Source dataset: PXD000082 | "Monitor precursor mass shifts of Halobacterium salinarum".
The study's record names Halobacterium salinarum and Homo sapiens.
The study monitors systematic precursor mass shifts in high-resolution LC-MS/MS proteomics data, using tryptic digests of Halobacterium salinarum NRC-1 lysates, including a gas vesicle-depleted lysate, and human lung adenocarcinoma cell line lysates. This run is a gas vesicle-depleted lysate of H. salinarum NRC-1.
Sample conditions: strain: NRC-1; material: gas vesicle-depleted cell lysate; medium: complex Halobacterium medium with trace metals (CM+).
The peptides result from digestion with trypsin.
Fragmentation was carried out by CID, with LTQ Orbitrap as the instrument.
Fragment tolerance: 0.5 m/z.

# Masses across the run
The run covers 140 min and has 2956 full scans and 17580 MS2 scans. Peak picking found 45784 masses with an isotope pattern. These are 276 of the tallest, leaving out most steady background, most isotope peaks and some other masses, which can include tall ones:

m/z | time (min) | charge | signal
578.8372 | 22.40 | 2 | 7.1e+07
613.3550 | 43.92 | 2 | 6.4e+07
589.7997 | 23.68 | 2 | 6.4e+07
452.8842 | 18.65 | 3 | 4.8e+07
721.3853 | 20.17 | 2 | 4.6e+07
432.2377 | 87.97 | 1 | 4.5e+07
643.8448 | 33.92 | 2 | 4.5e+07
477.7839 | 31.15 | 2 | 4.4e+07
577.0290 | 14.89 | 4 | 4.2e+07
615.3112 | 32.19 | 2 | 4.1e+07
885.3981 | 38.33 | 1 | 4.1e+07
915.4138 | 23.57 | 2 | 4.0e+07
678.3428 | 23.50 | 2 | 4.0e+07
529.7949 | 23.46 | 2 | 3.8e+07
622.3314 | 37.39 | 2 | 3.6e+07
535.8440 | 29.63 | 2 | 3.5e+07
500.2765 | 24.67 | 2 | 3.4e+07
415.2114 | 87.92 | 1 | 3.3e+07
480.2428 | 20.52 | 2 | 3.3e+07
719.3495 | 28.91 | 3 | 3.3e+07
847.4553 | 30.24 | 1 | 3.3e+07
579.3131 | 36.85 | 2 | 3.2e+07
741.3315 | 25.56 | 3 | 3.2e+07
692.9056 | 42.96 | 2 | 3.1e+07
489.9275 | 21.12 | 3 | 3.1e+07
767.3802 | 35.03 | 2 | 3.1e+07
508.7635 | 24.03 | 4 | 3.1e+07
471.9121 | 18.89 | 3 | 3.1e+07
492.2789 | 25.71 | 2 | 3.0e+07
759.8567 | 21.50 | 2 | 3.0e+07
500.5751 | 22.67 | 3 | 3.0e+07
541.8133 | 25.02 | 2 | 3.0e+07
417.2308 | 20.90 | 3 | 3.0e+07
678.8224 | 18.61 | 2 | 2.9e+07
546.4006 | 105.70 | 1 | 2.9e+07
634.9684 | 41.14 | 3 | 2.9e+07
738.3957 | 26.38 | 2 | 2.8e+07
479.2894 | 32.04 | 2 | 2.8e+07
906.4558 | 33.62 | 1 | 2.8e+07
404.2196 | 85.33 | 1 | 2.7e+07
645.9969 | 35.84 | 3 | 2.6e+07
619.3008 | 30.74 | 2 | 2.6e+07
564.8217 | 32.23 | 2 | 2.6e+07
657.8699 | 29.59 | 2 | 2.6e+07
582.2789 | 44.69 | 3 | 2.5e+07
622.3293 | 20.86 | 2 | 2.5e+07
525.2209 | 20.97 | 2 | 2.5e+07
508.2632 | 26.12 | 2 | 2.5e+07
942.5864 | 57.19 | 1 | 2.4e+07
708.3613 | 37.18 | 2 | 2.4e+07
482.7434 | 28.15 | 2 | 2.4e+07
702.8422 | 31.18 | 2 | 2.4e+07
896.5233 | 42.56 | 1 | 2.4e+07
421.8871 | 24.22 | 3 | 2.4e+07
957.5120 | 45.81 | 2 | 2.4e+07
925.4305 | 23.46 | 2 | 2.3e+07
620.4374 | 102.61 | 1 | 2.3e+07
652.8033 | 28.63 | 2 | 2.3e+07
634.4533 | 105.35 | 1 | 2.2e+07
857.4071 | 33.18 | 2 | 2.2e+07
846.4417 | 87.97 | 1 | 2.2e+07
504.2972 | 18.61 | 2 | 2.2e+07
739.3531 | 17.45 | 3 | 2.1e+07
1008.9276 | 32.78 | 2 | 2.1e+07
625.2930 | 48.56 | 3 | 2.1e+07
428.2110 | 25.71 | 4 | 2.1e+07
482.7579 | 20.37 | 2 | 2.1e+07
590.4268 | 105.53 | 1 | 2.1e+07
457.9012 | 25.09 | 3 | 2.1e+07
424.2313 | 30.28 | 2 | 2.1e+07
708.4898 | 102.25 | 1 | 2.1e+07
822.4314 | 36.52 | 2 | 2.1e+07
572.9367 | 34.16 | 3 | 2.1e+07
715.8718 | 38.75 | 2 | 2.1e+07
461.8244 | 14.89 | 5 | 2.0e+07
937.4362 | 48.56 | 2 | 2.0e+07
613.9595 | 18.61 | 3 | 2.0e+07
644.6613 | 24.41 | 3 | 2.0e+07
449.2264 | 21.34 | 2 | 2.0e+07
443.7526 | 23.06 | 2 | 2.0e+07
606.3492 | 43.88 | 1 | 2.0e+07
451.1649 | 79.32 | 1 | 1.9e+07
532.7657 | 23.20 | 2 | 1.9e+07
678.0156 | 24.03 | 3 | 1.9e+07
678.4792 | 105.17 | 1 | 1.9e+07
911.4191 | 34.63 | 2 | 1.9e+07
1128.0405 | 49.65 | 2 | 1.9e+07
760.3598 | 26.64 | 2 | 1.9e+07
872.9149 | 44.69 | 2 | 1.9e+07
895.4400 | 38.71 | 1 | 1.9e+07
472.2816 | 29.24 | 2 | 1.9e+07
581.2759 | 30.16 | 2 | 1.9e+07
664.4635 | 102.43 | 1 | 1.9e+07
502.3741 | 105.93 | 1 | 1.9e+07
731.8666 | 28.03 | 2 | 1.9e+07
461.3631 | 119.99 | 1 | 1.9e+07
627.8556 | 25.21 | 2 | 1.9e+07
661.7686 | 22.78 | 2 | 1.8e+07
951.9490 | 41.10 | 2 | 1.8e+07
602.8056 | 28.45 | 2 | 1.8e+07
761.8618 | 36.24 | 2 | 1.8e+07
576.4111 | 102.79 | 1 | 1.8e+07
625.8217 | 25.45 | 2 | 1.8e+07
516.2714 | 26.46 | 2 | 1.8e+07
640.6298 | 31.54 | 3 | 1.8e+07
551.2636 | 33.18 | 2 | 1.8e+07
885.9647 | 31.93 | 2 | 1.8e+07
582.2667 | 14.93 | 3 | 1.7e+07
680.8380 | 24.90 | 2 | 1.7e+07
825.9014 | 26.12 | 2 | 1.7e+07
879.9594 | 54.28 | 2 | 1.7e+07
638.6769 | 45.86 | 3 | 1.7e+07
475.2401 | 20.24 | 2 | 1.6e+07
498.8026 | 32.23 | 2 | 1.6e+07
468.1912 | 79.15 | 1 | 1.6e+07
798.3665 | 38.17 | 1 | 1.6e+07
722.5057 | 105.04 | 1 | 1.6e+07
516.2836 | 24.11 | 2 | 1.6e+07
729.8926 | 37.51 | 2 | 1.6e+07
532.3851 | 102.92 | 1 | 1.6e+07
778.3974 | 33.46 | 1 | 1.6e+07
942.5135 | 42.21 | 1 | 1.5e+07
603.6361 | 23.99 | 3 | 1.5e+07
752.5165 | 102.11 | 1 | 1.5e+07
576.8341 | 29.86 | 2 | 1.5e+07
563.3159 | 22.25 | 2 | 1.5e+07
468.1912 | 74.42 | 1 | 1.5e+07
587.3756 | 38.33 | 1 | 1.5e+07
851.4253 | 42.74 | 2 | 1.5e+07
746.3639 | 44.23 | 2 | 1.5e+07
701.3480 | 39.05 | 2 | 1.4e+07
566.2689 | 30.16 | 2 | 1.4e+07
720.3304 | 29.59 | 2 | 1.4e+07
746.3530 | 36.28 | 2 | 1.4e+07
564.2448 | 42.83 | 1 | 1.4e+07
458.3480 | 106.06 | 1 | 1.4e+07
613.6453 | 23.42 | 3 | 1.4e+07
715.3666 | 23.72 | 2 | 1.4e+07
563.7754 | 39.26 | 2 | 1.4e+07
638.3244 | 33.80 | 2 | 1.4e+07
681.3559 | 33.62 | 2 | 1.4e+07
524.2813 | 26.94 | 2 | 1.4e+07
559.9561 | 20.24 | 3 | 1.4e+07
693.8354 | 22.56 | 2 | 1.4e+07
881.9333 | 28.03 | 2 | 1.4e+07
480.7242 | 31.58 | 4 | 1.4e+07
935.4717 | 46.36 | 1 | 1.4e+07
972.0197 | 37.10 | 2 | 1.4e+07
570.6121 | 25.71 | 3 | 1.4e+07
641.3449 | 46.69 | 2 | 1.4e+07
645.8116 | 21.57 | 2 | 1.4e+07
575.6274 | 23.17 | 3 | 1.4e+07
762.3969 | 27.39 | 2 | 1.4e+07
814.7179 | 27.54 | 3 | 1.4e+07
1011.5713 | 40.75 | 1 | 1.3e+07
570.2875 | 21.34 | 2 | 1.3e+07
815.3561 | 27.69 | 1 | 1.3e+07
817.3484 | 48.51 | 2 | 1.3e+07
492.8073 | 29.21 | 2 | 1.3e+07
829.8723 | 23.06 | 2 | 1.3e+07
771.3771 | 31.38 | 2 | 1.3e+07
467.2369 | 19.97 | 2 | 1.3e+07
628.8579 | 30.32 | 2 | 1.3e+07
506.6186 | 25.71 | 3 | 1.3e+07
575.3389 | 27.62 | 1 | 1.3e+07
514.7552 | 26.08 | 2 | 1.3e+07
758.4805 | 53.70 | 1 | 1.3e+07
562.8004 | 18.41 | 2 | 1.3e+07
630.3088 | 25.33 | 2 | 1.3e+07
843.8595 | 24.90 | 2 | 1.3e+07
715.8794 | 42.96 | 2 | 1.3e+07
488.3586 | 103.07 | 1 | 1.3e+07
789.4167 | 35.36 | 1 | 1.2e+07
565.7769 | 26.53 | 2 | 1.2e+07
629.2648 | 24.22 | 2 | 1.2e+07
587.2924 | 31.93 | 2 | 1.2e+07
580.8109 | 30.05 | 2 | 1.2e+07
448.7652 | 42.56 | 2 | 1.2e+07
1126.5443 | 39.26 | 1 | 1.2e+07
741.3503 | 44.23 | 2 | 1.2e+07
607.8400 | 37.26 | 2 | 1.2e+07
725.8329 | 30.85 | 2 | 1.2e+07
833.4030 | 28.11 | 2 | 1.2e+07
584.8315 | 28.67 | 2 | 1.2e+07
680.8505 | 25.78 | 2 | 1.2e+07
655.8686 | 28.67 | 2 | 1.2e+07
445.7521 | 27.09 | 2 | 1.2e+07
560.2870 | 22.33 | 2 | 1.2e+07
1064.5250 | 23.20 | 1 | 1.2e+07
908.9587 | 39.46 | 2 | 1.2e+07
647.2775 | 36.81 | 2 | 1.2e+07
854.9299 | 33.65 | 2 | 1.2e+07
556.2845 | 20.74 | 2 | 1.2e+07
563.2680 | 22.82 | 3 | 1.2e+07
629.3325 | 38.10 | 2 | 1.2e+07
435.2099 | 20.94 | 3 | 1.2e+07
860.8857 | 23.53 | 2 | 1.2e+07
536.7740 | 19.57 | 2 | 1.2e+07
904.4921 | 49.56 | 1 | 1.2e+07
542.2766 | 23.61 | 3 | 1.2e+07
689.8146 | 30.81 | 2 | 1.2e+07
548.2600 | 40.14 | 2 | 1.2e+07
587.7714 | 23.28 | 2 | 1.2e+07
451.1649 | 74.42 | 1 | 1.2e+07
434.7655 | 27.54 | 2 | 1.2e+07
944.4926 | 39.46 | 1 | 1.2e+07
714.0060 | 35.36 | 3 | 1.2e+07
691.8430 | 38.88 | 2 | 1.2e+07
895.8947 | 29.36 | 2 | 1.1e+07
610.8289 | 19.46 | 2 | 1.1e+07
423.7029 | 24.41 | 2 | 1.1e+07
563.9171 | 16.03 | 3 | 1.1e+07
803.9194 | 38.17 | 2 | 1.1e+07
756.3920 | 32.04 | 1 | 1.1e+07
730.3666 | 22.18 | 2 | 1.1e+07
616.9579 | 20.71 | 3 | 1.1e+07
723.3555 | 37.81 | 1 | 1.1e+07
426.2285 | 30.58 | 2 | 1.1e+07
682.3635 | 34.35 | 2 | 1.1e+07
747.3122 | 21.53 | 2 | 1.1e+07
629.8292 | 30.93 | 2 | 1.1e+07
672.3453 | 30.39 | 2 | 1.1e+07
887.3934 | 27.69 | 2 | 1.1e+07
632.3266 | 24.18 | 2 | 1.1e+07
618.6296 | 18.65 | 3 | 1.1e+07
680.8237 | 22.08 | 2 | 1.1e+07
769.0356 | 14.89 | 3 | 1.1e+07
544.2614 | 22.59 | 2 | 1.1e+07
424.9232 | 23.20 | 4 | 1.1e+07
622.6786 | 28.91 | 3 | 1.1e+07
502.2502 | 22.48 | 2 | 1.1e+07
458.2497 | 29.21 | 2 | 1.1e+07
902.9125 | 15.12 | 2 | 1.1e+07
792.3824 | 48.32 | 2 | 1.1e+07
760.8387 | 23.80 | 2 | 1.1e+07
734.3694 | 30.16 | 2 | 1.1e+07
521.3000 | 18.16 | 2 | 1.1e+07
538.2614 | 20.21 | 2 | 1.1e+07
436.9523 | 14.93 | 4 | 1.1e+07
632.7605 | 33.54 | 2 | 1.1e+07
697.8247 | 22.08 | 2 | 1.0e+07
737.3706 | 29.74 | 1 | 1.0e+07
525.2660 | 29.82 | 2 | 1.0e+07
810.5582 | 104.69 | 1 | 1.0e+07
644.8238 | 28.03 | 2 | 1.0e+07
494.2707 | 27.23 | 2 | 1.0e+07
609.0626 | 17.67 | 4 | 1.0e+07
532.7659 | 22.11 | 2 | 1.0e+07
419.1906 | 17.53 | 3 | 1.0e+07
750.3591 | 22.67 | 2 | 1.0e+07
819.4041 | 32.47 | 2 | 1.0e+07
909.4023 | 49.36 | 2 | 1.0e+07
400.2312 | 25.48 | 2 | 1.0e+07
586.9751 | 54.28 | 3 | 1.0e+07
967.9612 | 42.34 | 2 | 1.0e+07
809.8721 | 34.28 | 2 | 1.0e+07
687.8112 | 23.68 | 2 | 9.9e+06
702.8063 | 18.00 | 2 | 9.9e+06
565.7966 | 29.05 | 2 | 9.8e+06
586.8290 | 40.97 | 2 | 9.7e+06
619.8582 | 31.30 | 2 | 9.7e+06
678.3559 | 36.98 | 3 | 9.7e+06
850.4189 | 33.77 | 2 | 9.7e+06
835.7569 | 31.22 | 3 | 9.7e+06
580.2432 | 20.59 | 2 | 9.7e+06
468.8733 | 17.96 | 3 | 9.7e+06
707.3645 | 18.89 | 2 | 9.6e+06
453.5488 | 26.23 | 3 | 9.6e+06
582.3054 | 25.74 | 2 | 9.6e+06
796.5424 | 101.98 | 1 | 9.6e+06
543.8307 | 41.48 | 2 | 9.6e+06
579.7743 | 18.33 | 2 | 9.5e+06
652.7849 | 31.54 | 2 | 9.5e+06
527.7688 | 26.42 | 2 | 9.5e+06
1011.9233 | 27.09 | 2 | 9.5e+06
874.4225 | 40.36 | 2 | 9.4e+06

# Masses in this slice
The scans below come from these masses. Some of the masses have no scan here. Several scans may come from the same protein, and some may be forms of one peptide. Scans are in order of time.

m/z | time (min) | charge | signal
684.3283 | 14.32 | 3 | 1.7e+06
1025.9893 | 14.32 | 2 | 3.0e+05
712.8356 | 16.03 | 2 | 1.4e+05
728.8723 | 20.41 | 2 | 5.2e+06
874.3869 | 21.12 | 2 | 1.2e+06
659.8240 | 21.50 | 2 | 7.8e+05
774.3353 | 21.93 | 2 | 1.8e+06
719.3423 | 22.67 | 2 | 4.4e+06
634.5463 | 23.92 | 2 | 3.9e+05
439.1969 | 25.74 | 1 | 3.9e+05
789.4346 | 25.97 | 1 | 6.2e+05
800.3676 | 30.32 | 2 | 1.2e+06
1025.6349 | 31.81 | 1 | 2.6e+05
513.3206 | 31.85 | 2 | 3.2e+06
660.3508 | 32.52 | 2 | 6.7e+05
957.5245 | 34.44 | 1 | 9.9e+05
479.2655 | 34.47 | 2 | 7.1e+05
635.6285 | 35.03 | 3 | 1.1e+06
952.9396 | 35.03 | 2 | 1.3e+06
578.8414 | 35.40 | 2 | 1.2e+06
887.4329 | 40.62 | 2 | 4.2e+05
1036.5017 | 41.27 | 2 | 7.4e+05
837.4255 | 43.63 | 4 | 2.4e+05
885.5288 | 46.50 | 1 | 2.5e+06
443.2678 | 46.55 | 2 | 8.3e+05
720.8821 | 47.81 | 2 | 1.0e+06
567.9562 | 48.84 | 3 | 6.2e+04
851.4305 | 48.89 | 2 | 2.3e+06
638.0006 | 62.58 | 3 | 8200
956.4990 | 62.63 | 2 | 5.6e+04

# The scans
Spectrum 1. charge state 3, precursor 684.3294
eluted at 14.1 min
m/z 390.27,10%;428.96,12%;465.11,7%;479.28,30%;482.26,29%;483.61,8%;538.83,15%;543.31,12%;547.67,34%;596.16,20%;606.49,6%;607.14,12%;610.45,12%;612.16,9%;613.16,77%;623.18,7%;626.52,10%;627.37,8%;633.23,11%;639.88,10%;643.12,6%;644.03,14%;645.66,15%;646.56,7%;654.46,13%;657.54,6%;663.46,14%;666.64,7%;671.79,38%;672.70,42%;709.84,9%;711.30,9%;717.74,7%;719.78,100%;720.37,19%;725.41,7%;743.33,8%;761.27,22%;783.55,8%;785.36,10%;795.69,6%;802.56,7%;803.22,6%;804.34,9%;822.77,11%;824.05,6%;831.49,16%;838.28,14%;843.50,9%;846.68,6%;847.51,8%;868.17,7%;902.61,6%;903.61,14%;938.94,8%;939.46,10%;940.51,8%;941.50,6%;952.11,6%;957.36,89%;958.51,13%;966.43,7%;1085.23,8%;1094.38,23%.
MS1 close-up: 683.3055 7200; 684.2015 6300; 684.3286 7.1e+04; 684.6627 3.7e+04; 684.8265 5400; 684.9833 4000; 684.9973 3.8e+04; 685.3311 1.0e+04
Fragment assignments: 633.23 y6; 761.27 y7; 957.36 y9; 479.28 y9^2+; 543.31 y10^2+; 607.14 y11^2+; 671.79 y12^2+; 719.78 y13^2+; 785.36 y14^2+; 482.26 b4; 613.16 b5; 838.28 b7; 966.43 b8; 1094.38 b9; 547.67 b9^2+; 645.66 b11^2+; 709.84 b12^2+; 795.69 b14^2+; 831.49 b15^2+; 938.94 b17^2+; 743.33 y7-H2O; 465.11 b4-NH3; 538.83 b9-H2O^2+; 596.16 b10^2+ or b5-NH3; 958.51 y9 isotope
ID: QQPQMPQQQPVQDGASQR
ID confidence: high, 99%
From: Hsp20-type molecular chaperone (hsp1, Q9HP50)

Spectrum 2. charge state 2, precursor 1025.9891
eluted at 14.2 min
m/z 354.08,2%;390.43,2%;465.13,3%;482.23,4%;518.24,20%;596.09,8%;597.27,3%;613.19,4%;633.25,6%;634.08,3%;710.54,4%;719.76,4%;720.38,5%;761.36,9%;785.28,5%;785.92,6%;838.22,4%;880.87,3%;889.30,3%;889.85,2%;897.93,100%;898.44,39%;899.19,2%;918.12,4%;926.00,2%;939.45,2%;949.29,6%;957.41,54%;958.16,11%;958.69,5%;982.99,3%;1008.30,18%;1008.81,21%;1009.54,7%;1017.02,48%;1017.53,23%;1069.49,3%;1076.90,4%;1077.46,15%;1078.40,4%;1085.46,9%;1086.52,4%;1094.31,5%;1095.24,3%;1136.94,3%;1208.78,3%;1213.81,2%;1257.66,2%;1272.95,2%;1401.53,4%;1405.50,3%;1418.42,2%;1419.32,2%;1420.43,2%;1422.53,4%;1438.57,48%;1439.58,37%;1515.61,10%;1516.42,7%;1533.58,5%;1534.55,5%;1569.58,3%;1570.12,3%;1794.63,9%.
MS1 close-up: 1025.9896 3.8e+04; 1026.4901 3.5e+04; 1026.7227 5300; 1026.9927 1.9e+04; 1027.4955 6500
The same neutral mass as scan 1, at another charge and at about the same time. The peaks in common include that scan's b5, b7, b9, y6, y7, y9, y13^2+ and y14^2+.
Fragment assignments: 518.24 y5; 633.25 y6; 761.36 y7; 957.41 y9; 1085.46 y10; 1438.57 y13; 719.76 y13^2+; 1569.58 y14; 785.28 y14^2+; 1794.63 y16; 897.93 y16^2+; 354.08 b3; 482.23 b4; 613.19 b5; 838.22 b7; 1094.31 b9; 1533.58 b13; 939.45 y9-H2O; 465.13 b4-NH3; 596.09 b5-NH3; 949.29 b8-NH3; 1077.46 b9-NH3; 1401.53 b12-NH3; 1515.61 b13-H2O; 1017.02 p-H2O^2+; 597.27 b5-NH3 isotope; 634.08 y6 isotope; 1078.40 b9-NH3 isotope; 1086.52 y10 isotope; 1095.24 b9 isotope; 1439.58 y13 isotope; 1516.42 b13-H2O isotope; 1534.55 b13 isotope
ID: QQPQMPQQQPVQDGASQR
ID confidence: high, 99%
From: Hsp20-type molecular chaperone (hsp1, Q9HP50)

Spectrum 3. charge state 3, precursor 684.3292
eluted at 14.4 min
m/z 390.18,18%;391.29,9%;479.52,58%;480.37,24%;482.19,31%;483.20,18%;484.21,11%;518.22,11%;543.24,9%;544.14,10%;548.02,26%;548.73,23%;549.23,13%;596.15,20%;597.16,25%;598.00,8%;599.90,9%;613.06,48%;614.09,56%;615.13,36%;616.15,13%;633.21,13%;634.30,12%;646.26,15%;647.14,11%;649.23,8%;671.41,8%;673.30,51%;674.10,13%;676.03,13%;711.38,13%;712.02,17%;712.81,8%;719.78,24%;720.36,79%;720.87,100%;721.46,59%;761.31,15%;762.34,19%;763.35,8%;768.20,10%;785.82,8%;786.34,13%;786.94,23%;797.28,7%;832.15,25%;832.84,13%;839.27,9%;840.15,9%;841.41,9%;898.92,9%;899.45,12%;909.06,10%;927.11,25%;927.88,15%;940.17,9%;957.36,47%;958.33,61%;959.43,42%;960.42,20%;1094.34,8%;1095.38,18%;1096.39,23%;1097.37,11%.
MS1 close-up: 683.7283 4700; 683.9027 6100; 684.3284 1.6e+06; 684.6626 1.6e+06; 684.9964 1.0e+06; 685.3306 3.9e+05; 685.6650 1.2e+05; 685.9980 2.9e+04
The same precursor as scan 1 and at about the same time. The peaks in common include that scan's y6, y7, y9, y9^2+, y10^2+, y12^2+, y13^2+ and y14^2+.
Fragment assignments: 390.18 y3; 518.22 y5; 633.21 y6; 761.31 y7; 957.36 y9; 479.52 y9^2+; 543.24 y10^2+; 671.41 y12^2+; 719.78 y13^2+; 785.82 y14^2+; 482.19 b4; 613.06 b5; 1094.34 b9; 548.02 b9^2+; 786.94 b14-H2O^2+; 596.15 b10^2+ or b5-NH3
ID: QQPQMPQQQPVQDGASQR
ID confidence: high, 99%
From: Hsp20-type molecular chaperone (hsp1, Q9HP50)

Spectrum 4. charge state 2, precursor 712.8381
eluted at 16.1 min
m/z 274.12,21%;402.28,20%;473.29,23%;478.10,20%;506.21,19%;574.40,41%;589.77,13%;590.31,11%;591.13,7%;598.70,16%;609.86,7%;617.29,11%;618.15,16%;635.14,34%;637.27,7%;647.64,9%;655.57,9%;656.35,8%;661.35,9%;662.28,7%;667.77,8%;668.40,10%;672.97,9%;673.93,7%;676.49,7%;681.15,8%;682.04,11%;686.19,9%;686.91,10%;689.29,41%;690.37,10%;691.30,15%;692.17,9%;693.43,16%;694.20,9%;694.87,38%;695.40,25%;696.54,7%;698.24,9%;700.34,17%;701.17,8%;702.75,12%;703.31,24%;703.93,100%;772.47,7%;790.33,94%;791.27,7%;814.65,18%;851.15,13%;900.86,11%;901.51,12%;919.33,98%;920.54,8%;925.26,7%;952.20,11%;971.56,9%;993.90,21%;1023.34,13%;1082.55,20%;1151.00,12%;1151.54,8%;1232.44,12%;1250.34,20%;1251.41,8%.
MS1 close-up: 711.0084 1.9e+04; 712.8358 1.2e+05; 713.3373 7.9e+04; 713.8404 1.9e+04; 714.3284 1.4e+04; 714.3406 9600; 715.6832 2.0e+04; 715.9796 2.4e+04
Fragment assignments: 274.12 y2; 402.28 y3; 473.29 y4; 574.40 y5; 689.29 y6; 790.33 y7; 919.33 y8; 1082.55 y9; 598.70 y10^2+; 506.21 b4; 635.14 b5; 851.15 b7; 952.20 b8; 1023.34 b9; 1151.54 b10; 1250.34 b11; 772.47 y7-H2O; 617.29 b5-H2O; 618.15 b5-NH3; 1232.44 b11-H2O; 478.10 a4; 703.93 p-H2O^2+; 690.37 y6 isotope; 791.27 y7 isotope; 1251.41 b11 isotope
ID: LDNYETDTAQVR
ID confidence: high, 99%
From: DNA polymerase (polB1, Q9HRV9)

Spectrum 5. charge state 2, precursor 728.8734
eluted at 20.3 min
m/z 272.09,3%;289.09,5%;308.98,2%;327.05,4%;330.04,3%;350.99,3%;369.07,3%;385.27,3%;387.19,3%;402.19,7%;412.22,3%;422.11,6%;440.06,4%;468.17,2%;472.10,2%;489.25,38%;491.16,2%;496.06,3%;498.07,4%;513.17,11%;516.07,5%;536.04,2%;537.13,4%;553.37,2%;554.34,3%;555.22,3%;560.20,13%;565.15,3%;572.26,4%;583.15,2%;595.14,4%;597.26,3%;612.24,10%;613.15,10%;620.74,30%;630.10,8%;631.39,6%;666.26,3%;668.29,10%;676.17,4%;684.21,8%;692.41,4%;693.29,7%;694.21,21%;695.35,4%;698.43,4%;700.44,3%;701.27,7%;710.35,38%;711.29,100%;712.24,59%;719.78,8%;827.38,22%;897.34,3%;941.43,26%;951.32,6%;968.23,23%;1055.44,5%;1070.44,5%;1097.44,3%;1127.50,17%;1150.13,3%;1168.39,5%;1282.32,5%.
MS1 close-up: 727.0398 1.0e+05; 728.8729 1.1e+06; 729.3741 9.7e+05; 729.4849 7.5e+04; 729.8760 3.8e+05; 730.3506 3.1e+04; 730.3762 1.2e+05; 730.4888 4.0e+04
Fragment assignments: 289.09 y2; 402.19 y3; 489.25 y4; 560.20 y5; 631.39 y6; 827.38 y8; 941.43 y9; 1070.44 y10; 1127.50 y11; 620.74 y12^2+; 330.04 b3; 387.19 b4; 516.07 b5; 630.10 b6; 897.34 b9; 968.23 b10; 1055.44 b11; 1168.39 b12; 272.09 y2-NH3; 472.10 y4-NH3; 710.35 y7-H2O; 369.07 b4-H2O; 498.07 b5-H2O; 612.24 b6-H2O; 613.15 b6-NH3; 951.32 b10-NH3; 701.27 a7; 711.29 b7-H2O or y7-NH3; 719.78 p-H2O^2+
ID: SELGENVPAASINR
ID confidence: high, 99%
From: acetyl-CoA C-acyltransferase (aca, Q9HNK4)

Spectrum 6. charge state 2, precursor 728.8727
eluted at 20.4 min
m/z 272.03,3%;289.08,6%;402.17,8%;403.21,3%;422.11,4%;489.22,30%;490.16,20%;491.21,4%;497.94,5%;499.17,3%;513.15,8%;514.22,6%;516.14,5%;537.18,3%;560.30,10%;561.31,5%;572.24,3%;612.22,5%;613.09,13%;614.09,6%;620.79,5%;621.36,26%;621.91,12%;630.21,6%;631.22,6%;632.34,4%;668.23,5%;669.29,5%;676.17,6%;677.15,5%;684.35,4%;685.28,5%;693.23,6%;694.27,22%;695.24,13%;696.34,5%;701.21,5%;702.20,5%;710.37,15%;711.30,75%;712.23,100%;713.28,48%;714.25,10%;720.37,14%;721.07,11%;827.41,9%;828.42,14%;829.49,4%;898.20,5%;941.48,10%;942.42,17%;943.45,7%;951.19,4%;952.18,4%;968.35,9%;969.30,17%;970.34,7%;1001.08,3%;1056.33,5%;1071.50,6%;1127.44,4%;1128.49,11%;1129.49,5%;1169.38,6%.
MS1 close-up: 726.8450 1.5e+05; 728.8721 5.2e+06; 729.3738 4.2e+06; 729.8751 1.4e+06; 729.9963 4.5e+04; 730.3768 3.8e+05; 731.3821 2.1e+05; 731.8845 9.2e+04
Same precursor as scan 5 and at about the same time. Recurring here: scan 5's y3, y4, y5, y6, y8, y9, y11 and y12^2+.
Fragment assignments: 289.08 y2; 402.17 y3; 489.22 y4; 560.30 y5; 631.22 y6; 827.41 y8; 941.48 y9; 1127.44 y11; 620.79 y12^2+; 685.28 y13^2+; 516.14 b5; 630.21 b6; 968.35 b10; 272.03 y2-NH3; 710.37 y7-H2O; 612.22 b6-H2O; 613.09 b6-NH3; 712.23 b7-NH3; 711.30 b7-H2O or y7-NH3; 614.09 b6-NH3 isotope; 713.28 b7-NH3 isotope
ID: SELGENVPAASINR
ID confidence: high, 99%
From: acetyl-CoA C-acyltransferase (aca, Q9HNK4)

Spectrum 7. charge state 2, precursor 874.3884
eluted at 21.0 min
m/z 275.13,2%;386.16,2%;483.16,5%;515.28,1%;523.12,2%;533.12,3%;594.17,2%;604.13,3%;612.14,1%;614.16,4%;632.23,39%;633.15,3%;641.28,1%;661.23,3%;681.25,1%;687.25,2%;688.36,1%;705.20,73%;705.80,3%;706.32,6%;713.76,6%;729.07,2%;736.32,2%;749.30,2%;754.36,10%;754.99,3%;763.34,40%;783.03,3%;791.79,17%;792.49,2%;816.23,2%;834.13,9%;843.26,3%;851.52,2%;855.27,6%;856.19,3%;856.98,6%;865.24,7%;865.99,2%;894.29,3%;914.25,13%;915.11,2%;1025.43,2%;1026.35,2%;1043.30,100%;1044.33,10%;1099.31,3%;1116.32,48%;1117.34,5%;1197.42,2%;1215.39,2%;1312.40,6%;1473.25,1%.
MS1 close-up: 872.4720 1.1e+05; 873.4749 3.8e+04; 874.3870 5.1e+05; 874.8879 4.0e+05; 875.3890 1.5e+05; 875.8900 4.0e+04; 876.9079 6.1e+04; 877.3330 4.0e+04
Fragment assignments: 914.25 y8; 1043.30 y9; 604.13 b5; 705.20 b6; 834.13 b7; 1025.43 y9-H2O; 1026.35 y9-NH3; 687.25 b6-H2O; 816.23 b7-H2O; 1215.39 b11-H2O; 865.24 p-H2O^2+; 915.11 y8 isotope; 1044.33 y9 isotope
ID: EVIDFTEQAAEEFGY
ID confidence: medium, 65%
Not ruled out: anything else, very low, 35%
From: DNA polymerase (polB1, Q9HRV9), if the peptide is right

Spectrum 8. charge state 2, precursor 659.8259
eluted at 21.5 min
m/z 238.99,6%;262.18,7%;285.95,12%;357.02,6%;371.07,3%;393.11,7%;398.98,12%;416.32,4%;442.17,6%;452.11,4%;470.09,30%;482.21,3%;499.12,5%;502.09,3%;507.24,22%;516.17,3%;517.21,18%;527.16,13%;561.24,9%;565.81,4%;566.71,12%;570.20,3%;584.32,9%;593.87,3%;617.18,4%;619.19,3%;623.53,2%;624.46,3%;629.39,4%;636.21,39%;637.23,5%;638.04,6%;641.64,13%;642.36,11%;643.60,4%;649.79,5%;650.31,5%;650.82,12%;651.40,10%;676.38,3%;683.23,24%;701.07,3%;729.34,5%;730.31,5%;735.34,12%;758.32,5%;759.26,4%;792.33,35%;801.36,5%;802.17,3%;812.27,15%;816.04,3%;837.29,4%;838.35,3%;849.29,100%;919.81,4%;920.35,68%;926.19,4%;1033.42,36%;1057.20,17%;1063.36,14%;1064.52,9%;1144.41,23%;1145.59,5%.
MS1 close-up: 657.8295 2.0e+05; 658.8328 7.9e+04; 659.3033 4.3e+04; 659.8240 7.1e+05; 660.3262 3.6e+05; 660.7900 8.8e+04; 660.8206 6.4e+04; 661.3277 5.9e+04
Fragment assignments: 262.18 y2; 393.11 y3; 507.24 y4; 636.21 y5; 735.34 y6; 792.33 y7; 849.29 y8; 920.35 y9; 1033.42 y10; 517.21 y10^2+; 566.71 y11^2+; 285.95 b3; 398.98 b4; 470.09 b5; 527.16 b6; 584.32 b7; 683.23 b8; 812.27 b9; 926.19 b10; 1057.20 b11; 1144.41 b12; 619.19 y5-NH3; 452.11 b5-H2O; 371.07 a4; 442.17 a5; 650.82 p-H2O^2+; 637.23 y5 isotope; 1145.59 b12 isotope
ID: DAVIAGGVENMSR
ID confidence: high, 99%
From: acetyl-CoA C-acyltransferase (aca, Q9HNK4)

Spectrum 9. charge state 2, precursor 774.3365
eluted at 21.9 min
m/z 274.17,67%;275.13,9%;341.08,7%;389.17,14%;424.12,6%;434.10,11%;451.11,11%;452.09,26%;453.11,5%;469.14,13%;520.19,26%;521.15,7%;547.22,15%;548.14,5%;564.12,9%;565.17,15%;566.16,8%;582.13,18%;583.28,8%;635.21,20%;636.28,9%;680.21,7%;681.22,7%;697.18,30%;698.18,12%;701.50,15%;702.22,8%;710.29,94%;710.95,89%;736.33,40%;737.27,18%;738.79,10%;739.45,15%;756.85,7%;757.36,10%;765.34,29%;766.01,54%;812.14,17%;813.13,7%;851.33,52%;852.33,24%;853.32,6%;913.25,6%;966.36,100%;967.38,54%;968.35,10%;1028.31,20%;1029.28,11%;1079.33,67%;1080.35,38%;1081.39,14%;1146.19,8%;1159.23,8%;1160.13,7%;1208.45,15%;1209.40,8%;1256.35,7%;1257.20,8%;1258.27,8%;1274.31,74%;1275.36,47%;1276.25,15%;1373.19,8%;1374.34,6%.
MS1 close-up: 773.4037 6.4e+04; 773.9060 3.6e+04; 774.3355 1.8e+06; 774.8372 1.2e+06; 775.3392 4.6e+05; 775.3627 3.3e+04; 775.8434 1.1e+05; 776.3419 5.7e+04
Fragment assignments: 274.17 y2; 389.17 y3; 520.19 y4; 635.21 y5; 736.33 y6; 851.33 y7; 966.36 y8; 1079.33 y9; 1208.45 y10; 710.29 y12^2+; 738.79 y13^2+; 469.14 b5; 582.13 b6; 697.18 b7; 812.14 b8; 913.25 b9; 1028.31 b10; 1274.31 b12; 451.11 b5-H2O; 452.09 b5-NH3; 564.12 b6-H2O; 565.17 b6-NH3; 680.21 b7-NH3; 1256.35 b12-H2O; 765.34 p-H2O^2+; 453.11 b5-NH3 isotope; 521.15 y4 isotope; 583.28 b6 isotope; 636.28 y5 isotope; 698.18 b7 isotope; 737.27 y6 isotope; 813.13 b8 isotope; 852.33 y7 isotope; 967.38 y8 isotope; 1029.28 b10 isotope; 1080.35 y9 isotope; 1209.40 y10 isotope; 1275.36 b12 isotope
ID: AGPNELDDTDMDVR
ID confidence: high, 99%
From: HGPRTase-like protein (VNG_0559G, Q9HRT1)

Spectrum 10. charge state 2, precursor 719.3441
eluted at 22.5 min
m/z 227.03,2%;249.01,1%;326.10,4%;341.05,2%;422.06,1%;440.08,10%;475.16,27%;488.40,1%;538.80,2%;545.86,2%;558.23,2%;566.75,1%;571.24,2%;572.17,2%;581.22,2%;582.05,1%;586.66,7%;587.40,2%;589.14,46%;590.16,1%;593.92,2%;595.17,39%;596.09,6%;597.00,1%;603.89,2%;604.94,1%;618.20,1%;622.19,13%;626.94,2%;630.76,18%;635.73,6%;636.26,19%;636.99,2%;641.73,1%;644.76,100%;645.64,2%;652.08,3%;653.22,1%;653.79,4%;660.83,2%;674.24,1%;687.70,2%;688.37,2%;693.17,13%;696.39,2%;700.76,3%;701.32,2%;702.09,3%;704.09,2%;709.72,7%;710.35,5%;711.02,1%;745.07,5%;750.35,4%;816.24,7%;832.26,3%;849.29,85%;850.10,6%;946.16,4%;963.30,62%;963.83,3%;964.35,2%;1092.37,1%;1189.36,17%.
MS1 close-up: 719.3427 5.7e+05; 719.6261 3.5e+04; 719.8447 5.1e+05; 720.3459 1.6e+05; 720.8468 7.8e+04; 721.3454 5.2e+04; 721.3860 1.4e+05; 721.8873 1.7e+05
Fragment assignments: 249.01 y2; 475.16 y4; 589.14 y5; 816.24 y8; 622.19 b6; 693.17 b7; 750.35 b8; 849.29 b9; 963.30 b10; 1189.36 b12; 595.17 b12^2+; 644.76 b13^2+; 832.26 b9-NH3; 636.26 b13-NH3^2+ or b13-H2O^2+; 710.35 p-H2O^2+; 590.16 y5 isotope; 850.10 b9 isotope
ID: VGDHNVAGVNPEVM
ID confidence: high, 99%
From: acetyl-CoA C-acyltransferase (aca, Q9HNK4)

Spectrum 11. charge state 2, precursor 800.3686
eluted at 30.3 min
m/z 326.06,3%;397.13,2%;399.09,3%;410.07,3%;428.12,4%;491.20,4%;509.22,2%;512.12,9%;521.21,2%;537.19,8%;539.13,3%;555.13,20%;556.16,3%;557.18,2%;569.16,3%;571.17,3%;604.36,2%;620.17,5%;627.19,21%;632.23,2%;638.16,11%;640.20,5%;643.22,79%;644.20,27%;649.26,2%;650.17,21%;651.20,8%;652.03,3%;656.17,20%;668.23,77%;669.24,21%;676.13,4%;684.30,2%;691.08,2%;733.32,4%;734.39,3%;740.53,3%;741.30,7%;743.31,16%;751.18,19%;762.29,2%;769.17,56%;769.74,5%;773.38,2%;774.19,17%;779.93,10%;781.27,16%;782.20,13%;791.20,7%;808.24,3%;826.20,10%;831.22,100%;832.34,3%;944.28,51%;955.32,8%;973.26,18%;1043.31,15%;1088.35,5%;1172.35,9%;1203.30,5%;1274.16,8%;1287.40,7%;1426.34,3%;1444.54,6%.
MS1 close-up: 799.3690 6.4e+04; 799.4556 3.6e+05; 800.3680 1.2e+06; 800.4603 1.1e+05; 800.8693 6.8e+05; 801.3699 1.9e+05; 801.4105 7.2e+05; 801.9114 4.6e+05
Fragment assignments: 326.06 y3; 397.13 y4; 512.12 y5; 627.19 y6; 774.19 y7; 831.22 y8; 944.28 y9; 1043.31 y10; 1172.35 y11; 1287.40 y12; 743.31 y14^2+; 428.12 b5; 656.17 b7; 769.17 b8; 826.20 b9; 973.26 b10; 1088.35 b11; 1203.30 b12; 1444.54 b15; 410.07 b5-H2O; 539.13 b6-H2O; 638.16 b7-H2O; 751.18 b8-H2O; 808.24 b9-H2O; 955.32 b10-H2O; 741.30 a8; 791.20 p-H2O^2+; 832.34 y8 isotope
ID: GGPTDEVIGFDDAAVH
ID confidence: high, 99%
From: Probable D-2-hydroxyacid dehydrogenase (serA2, A0A510N6W6)

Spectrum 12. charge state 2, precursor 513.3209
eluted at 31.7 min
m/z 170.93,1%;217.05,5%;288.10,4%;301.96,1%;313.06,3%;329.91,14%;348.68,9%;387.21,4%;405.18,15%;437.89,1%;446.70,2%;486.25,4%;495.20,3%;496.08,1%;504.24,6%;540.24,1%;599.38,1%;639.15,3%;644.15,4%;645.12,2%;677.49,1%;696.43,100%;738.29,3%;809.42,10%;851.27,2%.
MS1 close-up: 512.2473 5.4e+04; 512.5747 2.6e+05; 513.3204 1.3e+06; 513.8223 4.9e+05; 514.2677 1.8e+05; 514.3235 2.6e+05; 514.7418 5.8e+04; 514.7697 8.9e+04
Fragment assignments: 288.10 y2; 387.21 y3; 486.25 y4; 696.43 y6; 348.68 y6^2+; 809.42 y7; 405.18 y7^2+; 217.05 b2; 329.91 b3; 540.24 b5; 639.15 b6; 738.29 b7; 313.06 b3-NH3; 504.24 p-H2O^2+
ID: TDIPIVVIR
ID confidence: high, 99%
From: HGPRTase-like protein (VNG_0559G, Q9HRT1)

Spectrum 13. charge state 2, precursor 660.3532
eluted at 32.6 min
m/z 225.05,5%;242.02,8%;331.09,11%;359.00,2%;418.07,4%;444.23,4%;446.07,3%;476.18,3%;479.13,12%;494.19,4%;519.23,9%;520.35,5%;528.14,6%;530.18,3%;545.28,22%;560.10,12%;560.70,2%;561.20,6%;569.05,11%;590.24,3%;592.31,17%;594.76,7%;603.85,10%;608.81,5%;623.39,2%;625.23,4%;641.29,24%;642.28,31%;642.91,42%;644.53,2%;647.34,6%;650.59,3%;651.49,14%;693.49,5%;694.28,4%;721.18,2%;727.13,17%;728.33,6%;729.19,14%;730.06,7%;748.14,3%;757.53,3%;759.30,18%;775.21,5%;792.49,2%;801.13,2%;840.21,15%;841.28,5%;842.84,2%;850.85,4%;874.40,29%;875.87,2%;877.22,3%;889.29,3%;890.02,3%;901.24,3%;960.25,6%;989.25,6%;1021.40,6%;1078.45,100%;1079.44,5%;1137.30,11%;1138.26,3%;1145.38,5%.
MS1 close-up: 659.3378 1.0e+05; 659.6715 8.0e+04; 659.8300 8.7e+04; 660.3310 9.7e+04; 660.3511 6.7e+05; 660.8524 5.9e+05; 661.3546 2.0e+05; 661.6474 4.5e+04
Fragment assignments: 331.09 y3; 444.23 y4; 545.28 y5; 759.30 y7; 874.40 y8; 1021.40 y9; 1078.45 y10; 603.85 y11^2+; 242.02 b2; 446.07 b4; 561.20 b5; 775.21 b7; 989.25 b9; 1145.38 b11; 528.14 y5-NH3; 225.05 b2-NH3; 418.07 a4; 642.28 b6-H2O or y6-H2O; 651.49 p-H2O^2+; 1079.44 y10 isotope
ID: LQGFDVDTIGVR
ID confidence: high, 99%
From: Probable D-2-hydroxyacid dehydrogenase (serA2, A0A510N6W6)

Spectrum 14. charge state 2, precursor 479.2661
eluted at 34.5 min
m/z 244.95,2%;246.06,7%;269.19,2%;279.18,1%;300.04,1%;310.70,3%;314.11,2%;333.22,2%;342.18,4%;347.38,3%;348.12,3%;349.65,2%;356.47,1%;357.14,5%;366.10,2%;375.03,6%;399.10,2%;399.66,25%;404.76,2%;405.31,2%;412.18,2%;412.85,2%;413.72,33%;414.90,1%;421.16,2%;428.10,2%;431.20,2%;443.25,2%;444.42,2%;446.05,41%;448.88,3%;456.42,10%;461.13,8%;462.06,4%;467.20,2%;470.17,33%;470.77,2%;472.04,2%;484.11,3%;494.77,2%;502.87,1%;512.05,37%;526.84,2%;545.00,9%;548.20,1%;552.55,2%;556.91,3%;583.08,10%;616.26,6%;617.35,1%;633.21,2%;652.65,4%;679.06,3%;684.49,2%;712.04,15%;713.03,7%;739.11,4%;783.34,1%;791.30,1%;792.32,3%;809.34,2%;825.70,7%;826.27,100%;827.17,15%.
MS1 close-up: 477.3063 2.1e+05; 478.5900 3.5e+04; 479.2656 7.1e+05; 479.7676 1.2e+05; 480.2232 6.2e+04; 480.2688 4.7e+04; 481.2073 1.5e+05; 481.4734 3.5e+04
Fragment assignments: 246.06 y2; 375.03 y3; 446.05 y4; 545.00 y5; 512.05 b5; 583.08 b6; 712.04 b7; 826.27 b8; 428.10 y4-H2O; 484.11 a5; 470.17 p-H2O^2+; 713.03 b7 isotope; 827.17 b8 isotope
ID: LADIVAENL
ID confidence: high, 99%
From: Probable D-2-hydroxyacid dehydrogenase (serA2, A0A510N6W6)

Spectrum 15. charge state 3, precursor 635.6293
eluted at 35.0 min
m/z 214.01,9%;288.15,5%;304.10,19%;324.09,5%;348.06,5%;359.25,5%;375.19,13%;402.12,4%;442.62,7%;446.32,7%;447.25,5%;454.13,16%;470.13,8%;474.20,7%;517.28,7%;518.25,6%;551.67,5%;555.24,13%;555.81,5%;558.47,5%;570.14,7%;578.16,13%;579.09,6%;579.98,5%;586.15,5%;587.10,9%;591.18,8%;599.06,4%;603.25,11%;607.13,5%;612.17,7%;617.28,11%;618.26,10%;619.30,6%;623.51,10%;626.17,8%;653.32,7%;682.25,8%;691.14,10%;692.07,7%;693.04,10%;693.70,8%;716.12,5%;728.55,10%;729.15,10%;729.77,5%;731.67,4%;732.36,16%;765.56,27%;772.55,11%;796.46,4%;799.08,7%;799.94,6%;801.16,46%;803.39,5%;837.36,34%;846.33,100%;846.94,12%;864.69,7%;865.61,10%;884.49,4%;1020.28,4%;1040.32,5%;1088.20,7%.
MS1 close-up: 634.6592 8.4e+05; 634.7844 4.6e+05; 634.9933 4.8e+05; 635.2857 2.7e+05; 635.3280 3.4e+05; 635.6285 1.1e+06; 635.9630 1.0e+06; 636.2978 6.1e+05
Fragment assignments: 304.10 y2; 375.19 y3; 474.20 y4; 603.25 y5; 732.36 y6; 803.39 y7; 402.12 y7^2+; 612.17 y11^2+; 846.33 y15^2+; 214.01 b2; 682.25 b6; 551.67 b10^2+; 587.10 b11^2+; 801.16 b15^2+; 837.36 y15-H2O^2+; 578.16 b11-H2O^2+
ID: NVPELEMGMTAEEVAER
ID confidence: high, 99%
From: acetyl-CoA C-acyltransferase (aca, Q9HNK4)

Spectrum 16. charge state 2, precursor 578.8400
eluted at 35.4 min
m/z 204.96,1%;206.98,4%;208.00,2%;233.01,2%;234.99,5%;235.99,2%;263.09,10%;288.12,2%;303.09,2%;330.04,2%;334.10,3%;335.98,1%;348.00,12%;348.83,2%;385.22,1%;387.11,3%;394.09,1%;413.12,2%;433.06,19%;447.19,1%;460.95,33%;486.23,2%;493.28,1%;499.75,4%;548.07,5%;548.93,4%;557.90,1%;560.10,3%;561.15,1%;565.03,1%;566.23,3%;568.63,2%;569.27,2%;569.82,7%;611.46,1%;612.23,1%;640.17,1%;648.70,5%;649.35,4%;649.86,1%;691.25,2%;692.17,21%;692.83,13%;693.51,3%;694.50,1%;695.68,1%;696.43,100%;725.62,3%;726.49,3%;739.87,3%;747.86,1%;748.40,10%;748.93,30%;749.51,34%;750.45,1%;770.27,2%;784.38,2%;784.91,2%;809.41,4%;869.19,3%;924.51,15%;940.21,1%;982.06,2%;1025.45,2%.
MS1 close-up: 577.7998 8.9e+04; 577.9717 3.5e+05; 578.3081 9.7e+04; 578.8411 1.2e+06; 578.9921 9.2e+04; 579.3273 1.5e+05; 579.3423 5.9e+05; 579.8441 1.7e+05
Relative to scan 12, this peptide measures about 131.04 Da heavier. Shared peaks include that scan's y2, y3, y4, y6 and y7. Moved by the same mass: scan 12's b2 to 348.00 (b3 here), b3 to 460.95 (b4 here), b6 to 770.27 (b7 here).
Fragment assignments: 288.12 y2; 387.11 y3; 486.23 y4; 696.43 y6; 809.41 y7; 924.51 y8; 1025.45 y9; 233.01 b2; 348.00 b3; 460.95 b4; 770.27 b7; 330.04 b3-H2O; 433.06 a4; 569.82 p-H2O^2+
ID: MTDIPIVVIR
ID confidence: high, 99%
From: HGPRTase-like protein (VNG_0559G, Q9HRT1)

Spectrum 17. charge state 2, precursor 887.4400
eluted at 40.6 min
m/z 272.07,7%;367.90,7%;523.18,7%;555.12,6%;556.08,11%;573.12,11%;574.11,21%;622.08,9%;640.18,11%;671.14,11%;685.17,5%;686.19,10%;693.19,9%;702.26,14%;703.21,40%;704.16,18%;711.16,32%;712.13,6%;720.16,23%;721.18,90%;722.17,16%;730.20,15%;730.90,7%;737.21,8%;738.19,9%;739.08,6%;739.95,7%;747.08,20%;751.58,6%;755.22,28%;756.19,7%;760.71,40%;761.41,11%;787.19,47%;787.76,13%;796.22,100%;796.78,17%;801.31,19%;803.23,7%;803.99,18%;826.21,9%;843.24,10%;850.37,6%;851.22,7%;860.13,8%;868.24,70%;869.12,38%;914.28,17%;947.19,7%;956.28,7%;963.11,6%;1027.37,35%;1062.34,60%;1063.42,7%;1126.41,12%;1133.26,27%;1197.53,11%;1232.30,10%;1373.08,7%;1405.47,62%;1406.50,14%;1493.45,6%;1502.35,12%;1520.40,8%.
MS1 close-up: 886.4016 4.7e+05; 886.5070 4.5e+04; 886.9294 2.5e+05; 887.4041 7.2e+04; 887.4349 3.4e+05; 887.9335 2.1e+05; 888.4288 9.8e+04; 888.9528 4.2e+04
Fragment assignments: 272.07 y2; 686.19 y6; 801.31 y7; 914.28 y8; 1027.37 y9; 1126.41 y10; 1197.53 y11; 747.08 b7; 860.13 b8; 1502.35 b14; 730.20 b7-NH3; 843.24 b8-NH3; 956.28 b9-NH3
ID: FEDNAAVIIDDLGEPR
ID confidence: fairly high, 90%
From: Large ribosomal subunit protein uL14 (rpl14, O24787)

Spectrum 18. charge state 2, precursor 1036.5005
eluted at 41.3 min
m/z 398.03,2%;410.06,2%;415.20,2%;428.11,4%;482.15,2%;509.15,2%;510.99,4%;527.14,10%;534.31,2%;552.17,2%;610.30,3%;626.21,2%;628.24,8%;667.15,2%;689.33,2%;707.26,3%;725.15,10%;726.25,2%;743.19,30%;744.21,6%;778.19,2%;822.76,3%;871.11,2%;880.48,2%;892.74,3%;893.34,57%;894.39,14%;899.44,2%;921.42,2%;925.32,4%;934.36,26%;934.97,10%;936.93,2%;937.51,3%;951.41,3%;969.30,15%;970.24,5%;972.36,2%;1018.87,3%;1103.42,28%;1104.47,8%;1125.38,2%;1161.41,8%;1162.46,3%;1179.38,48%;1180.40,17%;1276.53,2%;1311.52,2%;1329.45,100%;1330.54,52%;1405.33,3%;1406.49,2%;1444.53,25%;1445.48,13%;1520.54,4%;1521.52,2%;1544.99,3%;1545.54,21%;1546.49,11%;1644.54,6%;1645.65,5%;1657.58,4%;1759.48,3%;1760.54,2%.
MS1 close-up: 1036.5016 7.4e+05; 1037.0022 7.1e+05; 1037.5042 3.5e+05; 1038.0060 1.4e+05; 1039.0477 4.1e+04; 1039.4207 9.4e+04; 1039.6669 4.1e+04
Fragment assignments: 552.17 y4; 667.15 y5; 893.34 y7; 1103.42 y9; 1329.45 y11; 1444.53 y12; 1545.54 y13; 1644.54 y14; 822.76 y14^2+; 936.93 y16^2+; 428.11 b5; 527.14 b6; 628.24 b7; 743.19 b8; 969.30 b10; 1179.38 b12; 1276.53 b13; 1520.54 b15; 1657.58 b16; 934.36 b18^2+; 1311.52 y11-H2O; 410.06 b5-H2O; 509.15 b6-H2O; 610.30 b7-H2O; 725.15 b8-H2O; 951.41 b10-H2O; 1161.41 b12-H2O; 726.25 b8-H2O isotope; 744.21 b8 isotope; 894.39 y7 isotope; 970.24 b10 isotope; 1104.47 y9 isotope; 1180.40 b12 isotope; 1330.54 y11 isotope; 1445.48 y12 isotope; 1521.52 b15 isotope; 1546.49 y13 isotope; 1645.65 y14 isotope
ID: GAALDVTDPEPLPEDHPLW
ID confidence: high, 99%
From: Probable D-2-hydroxyacid dehydrogenase (serA2, A0A510N6W6)

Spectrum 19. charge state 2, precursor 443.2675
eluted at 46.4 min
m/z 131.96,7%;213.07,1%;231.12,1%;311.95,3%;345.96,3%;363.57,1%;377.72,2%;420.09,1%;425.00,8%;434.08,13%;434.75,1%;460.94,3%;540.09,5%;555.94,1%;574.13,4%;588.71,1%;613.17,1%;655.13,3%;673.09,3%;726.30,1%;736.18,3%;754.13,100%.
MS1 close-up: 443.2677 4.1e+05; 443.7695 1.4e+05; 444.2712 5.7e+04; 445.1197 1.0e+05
Fragment assignments: 131.96 y1; 345.96 y3; 460.94 y4; 574.13 y5; 673.09 y6; 311.95 b3; 425.00 b4; 540.09 b5; 754.13 b7; 736.18 b7-H2O; 434.08 p-H2O^2+
ID: VLVLDDVL
ID confidence: high, 99%
From: HGPRTase-like protein (VNG_0559G, Q9HRT1)

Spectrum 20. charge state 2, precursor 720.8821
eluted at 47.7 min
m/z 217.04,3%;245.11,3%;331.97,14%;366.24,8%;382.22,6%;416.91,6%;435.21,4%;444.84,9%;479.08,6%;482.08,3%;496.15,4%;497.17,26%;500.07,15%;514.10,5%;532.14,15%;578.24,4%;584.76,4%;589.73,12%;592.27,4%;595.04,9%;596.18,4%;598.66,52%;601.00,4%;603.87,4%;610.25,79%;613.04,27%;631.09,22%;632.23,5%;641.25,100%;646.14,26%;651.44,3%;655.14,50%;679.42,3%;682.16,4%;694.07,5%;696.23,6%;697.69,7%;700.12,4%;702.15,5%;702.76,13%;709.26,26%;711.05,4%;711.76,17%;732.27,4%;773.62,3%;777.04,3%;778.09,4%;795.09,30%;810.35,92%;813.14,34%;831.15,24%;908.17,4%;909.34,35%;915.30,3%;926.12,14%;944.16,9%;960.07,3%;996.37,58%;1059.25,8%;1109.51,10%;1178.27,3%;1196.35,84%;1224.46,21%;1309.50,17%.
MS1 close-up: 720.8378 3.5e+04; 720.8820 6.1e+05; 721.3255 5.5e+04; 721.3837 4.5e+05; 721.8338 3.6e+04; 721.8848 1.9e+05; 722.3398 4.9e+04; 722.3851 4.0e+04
Fragment assignments: 245.11 y2; 382.22 y3; 497.17 y4; 610.25 y5; 709.26 y6; 810.35 y7; 909.34 y8; 996.37 y9; 1109.51 y10; 1224.46 y11; 217.04 b2; 331.97 b3; 532.14 b5; 631.09 b6; 732.27 b7; 831.15 b8; 1059.25 b10; 1196.35 b11; 598.66 b11^2+; 1309.50 b12; 655.14 b12^2+; 479.08 y4-H2O; 592.27 y5-H2O; 514.10 b5-H2O; 589.73 b11-H2O^2+; 646.14 b12-H2O^2+; 613.04 b6-H2O or y11^2+; 711.76 p-H2O^2+; 632.23 b6 isotope
ID: SEDLSVTVIDHIL
ID confidence: high, 99%
From: acetyl-CoA C-acyltransferase (aca, Q9HNK4)

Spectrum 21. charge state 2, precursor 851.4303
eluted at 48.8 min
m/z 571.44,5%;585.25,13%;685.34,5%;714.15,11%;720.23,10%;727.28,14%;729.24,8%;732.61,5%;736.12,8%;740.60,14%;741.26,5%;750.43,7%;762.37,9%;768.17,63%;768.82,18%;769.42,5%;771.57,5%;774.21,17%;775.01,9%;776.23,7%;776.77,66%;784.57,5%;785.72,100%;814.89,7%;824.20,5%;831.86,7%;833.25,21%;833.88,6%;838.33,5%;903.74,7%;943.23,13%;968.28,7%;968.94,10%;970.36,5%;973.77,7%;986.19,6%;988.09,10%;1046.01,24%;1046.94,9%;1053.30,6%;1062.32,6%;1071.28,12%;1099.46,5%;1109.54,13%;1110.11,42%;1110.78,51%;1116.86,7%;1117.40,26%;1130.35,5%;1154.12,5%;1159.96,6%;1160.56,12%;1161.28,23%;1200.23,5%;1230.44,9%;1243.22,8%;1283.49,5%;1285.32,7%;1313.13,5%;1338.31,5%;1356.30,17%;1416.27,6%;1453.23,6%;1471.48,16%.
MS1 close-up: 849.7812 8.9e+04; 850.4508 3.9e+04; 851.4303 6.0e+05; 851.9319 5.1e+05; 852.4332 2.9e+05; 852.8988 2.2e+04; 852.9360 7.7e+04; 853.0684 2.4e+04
Fragment assignments: 988.09 y10; 1117.40 y11; 1230.44 y12; 585.25 b6; 714.15 b7; 943.23 b9; 1071.28 b11; 1285.32 b13; 1356.30 b14; 1471.48 b15; 741.26 y8-H2O; 970.36 y10-H2O; 1099.46 y11-H2O; 1283.49 y13-H2O; 824.20 b8-H2O; 1053.30 b11-H2O; 1338.31 b14-H2O
ID: AITDALEQTGADVADVL
ID confidence: high, 99%
From: HGPRTase-like protein (VNG_0559G, Q9HRT1)

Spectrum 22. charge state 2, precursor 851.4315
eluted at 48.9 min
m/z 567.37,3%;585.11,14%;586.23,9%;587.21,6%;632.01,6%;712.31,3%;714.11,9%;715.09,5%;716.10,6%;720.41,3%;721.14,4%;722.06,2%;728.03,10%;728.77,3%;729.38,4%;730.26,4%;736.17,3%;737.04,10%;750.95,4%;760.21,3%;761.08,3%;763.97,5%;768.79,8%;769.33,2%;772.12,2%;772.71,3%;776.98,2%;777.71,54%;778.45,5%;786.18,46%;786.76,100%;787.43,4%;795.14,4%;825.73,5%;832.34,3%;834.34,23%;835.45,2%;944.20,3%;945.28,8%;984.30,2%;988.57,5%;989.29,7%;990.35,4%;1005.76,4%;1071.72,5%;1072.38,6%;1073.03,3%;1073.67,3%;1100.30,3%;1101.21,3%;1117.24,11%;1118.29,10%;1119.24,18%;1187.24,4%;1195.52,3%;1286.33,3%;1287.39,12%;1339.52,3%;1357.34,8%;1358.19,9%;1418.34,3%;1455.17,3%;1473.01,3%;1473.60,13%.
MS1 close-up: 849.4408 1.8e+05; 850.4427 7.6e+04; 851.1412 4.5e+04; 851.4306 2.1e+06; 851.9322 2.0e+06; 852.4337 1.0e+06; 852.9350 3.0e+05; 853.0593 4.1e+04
Fragment assignments: 1117.24 y11; 585.11 b6; 714.11 b7; 1100.30 y11-NH3; 1339.52 b14-NH3; 715.09 b7 isotope; 1101.21 y11-NH3 isotope
ID: AITDALEQTGADVADVL
ID confidence: very low, 30%
Not ruled out: anything else, medium, 70%
From: HGPRTase-like protein (VNG_0559G, Q9HRT1), if the peptide is right

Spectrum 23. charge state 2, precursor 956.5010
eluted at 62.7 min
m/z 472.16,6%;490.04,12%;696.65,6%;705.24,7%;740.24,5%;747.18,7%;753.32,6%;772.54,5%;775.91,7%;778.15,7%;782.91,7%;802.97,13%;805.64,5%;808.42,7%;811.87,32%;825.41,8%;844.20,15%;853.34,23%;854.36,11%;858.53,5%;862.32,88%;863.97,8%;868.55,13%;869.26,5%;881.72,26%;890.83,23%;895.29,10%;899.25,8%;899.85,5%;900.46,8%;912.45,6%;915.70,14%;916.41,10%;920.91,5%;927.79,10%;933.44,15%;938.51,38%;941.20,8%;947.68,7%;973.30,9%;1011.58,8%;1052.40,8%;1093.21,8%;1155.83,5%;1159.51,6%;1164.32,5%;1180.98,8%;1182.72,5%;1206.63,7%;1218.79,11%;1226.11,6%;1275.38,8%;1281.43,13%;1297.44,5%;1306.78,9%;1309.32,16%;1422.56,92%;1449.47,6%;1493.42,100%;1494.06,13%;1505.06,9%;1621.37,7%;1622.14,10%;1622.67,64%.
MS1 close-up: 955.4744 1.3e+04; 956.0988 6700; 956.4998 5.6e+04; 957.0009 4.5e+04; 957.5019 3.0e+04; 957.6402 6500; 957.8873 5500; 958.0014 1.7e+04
Compared with scan 20, this peptide measures about 471.24 Da heavier. Shared peaks include that scan's b12. Moved by the same mass, divided by the ion's charge: scan 20's b12^2+ to 890.83 (b17^2+ here), y3 to 853.34 (y8 here), y7 to 1281.43 (y12 here).
Fragment assignments: 490.04 y5; 853.34 y8; 1281.43 y12; 1309.32 b12; 1422.56 b13; 1493.42 b14; 1622.67 b15; 811.87 b15^2+; 862.32 b16^2+; 890.83 b17^2+; 472.16 y5-H2O; 916.41 a9; 854.36 y8 isotope
ID: SEDLSVTVIDHILAETGL
ID confidence: high, 98%
From: acetyl-CoA C-acyltransferase (aca, Q9HNK4)

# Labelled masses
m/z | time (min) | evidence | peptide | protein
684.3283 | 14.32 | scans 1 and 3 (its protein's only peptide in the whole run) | QQPQMPQQQPVQDGASQR | hsp1 (rests on one peptide)
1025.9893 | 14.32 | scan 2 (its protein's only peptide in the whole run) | QQPQMPQQQPVQDGASQR | hsp1 (rests on one peptide)
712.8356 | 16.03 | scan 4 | LDNYETDTAQVR | polB1
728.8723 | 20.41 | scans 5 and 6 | SELGENVPAASINR | aca
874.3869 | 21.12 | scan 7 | EVIDFTEQAAEEFGY (uncertain) | polB1, if the peptide is right
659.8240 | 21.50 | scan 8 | DAVIAGGVENMSR | aca
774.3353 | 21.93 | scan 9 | AGPNELDDTDMDVR | VNG_0559G
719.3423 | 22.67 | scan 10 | VGDHNVAGVNPEVM | aca
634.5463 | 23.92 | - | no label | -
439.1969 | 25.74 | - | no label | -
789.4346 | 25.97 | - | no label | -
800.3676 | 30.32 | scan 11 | GGPTDEVIGFDDAAVH | serA2
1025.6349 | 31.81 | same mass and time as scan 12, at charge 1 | TDIPIVVIR | VNG_0559G
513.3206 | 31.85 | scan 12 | TDIPIVVIR | VNG_0559G
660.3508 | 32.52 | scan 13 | LQGFDVDTIGVR | serA2
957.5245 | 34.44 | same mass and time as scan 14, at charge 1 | LADIVAENL | serA2
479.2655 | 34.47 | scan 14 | LADIVAENL | serA2
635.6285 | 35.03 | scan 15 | NVPELEMGMTAEEVAER | aca
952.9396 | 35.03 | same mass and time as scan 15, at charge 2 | NVPELEMGMTAEEVAER | aca
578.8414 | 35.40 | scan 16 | MTDIPIVVIR | VNG_0559G
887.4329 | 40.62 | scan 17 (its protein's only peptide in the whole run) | FEDNAAVIIDDLGEPR | rpl14 (rests on one peptide)
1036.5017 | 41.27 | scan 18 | GAALDVTDPEPLPEDHPLW | serA2
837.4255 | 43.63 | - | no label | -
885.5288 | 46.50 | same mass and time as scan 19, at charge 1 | VLVLDDVL | VNG_0559G
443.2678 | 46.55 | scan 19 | VLVLDDVL | VNG_0559G
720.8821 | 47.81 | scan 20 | SEDLSVTVIDHIL | aca
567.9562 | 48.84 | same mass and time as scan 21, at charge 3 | AITDALEQTGADVADVL | VNG_0559G
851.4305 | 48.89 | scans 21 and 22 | AITDALEQTGADVADVL | VNG_0559G
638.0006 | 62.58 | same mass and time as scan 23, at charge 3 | SEDLSVTVIDHILAETGL | aca
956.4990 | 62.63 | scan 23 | SEDLSVTVIDHILAETGL | aca

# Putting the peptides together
- Scans 5, 6, 8, 10, 15, 20 and 23: 6 peptides of acetyl-CoA C-acyltransferase (aca, Q9HNK4). These scans cover residues 59-76, 107-120, 142-154, 174-190 and 294-307 of its 410 residues.
- Scans 9, 12, 16, 19 and 21: 5 peptides of HGPRTase-like protein (VNG_0559G, Q9HRT1). These scans cover residues 74-83, 117-124, 132-148 and 154-167 of its 188 residues. Scan 22 may belong here too.
- Scans 11, 13, 14 and 18: 4 peptides of Probable D-2-hydroxyacid dehydrogenase (serA2, A0A510N6W6). These scans cover residues 159-170, 176-191, 253-271 and 293-301 of its 315 residues.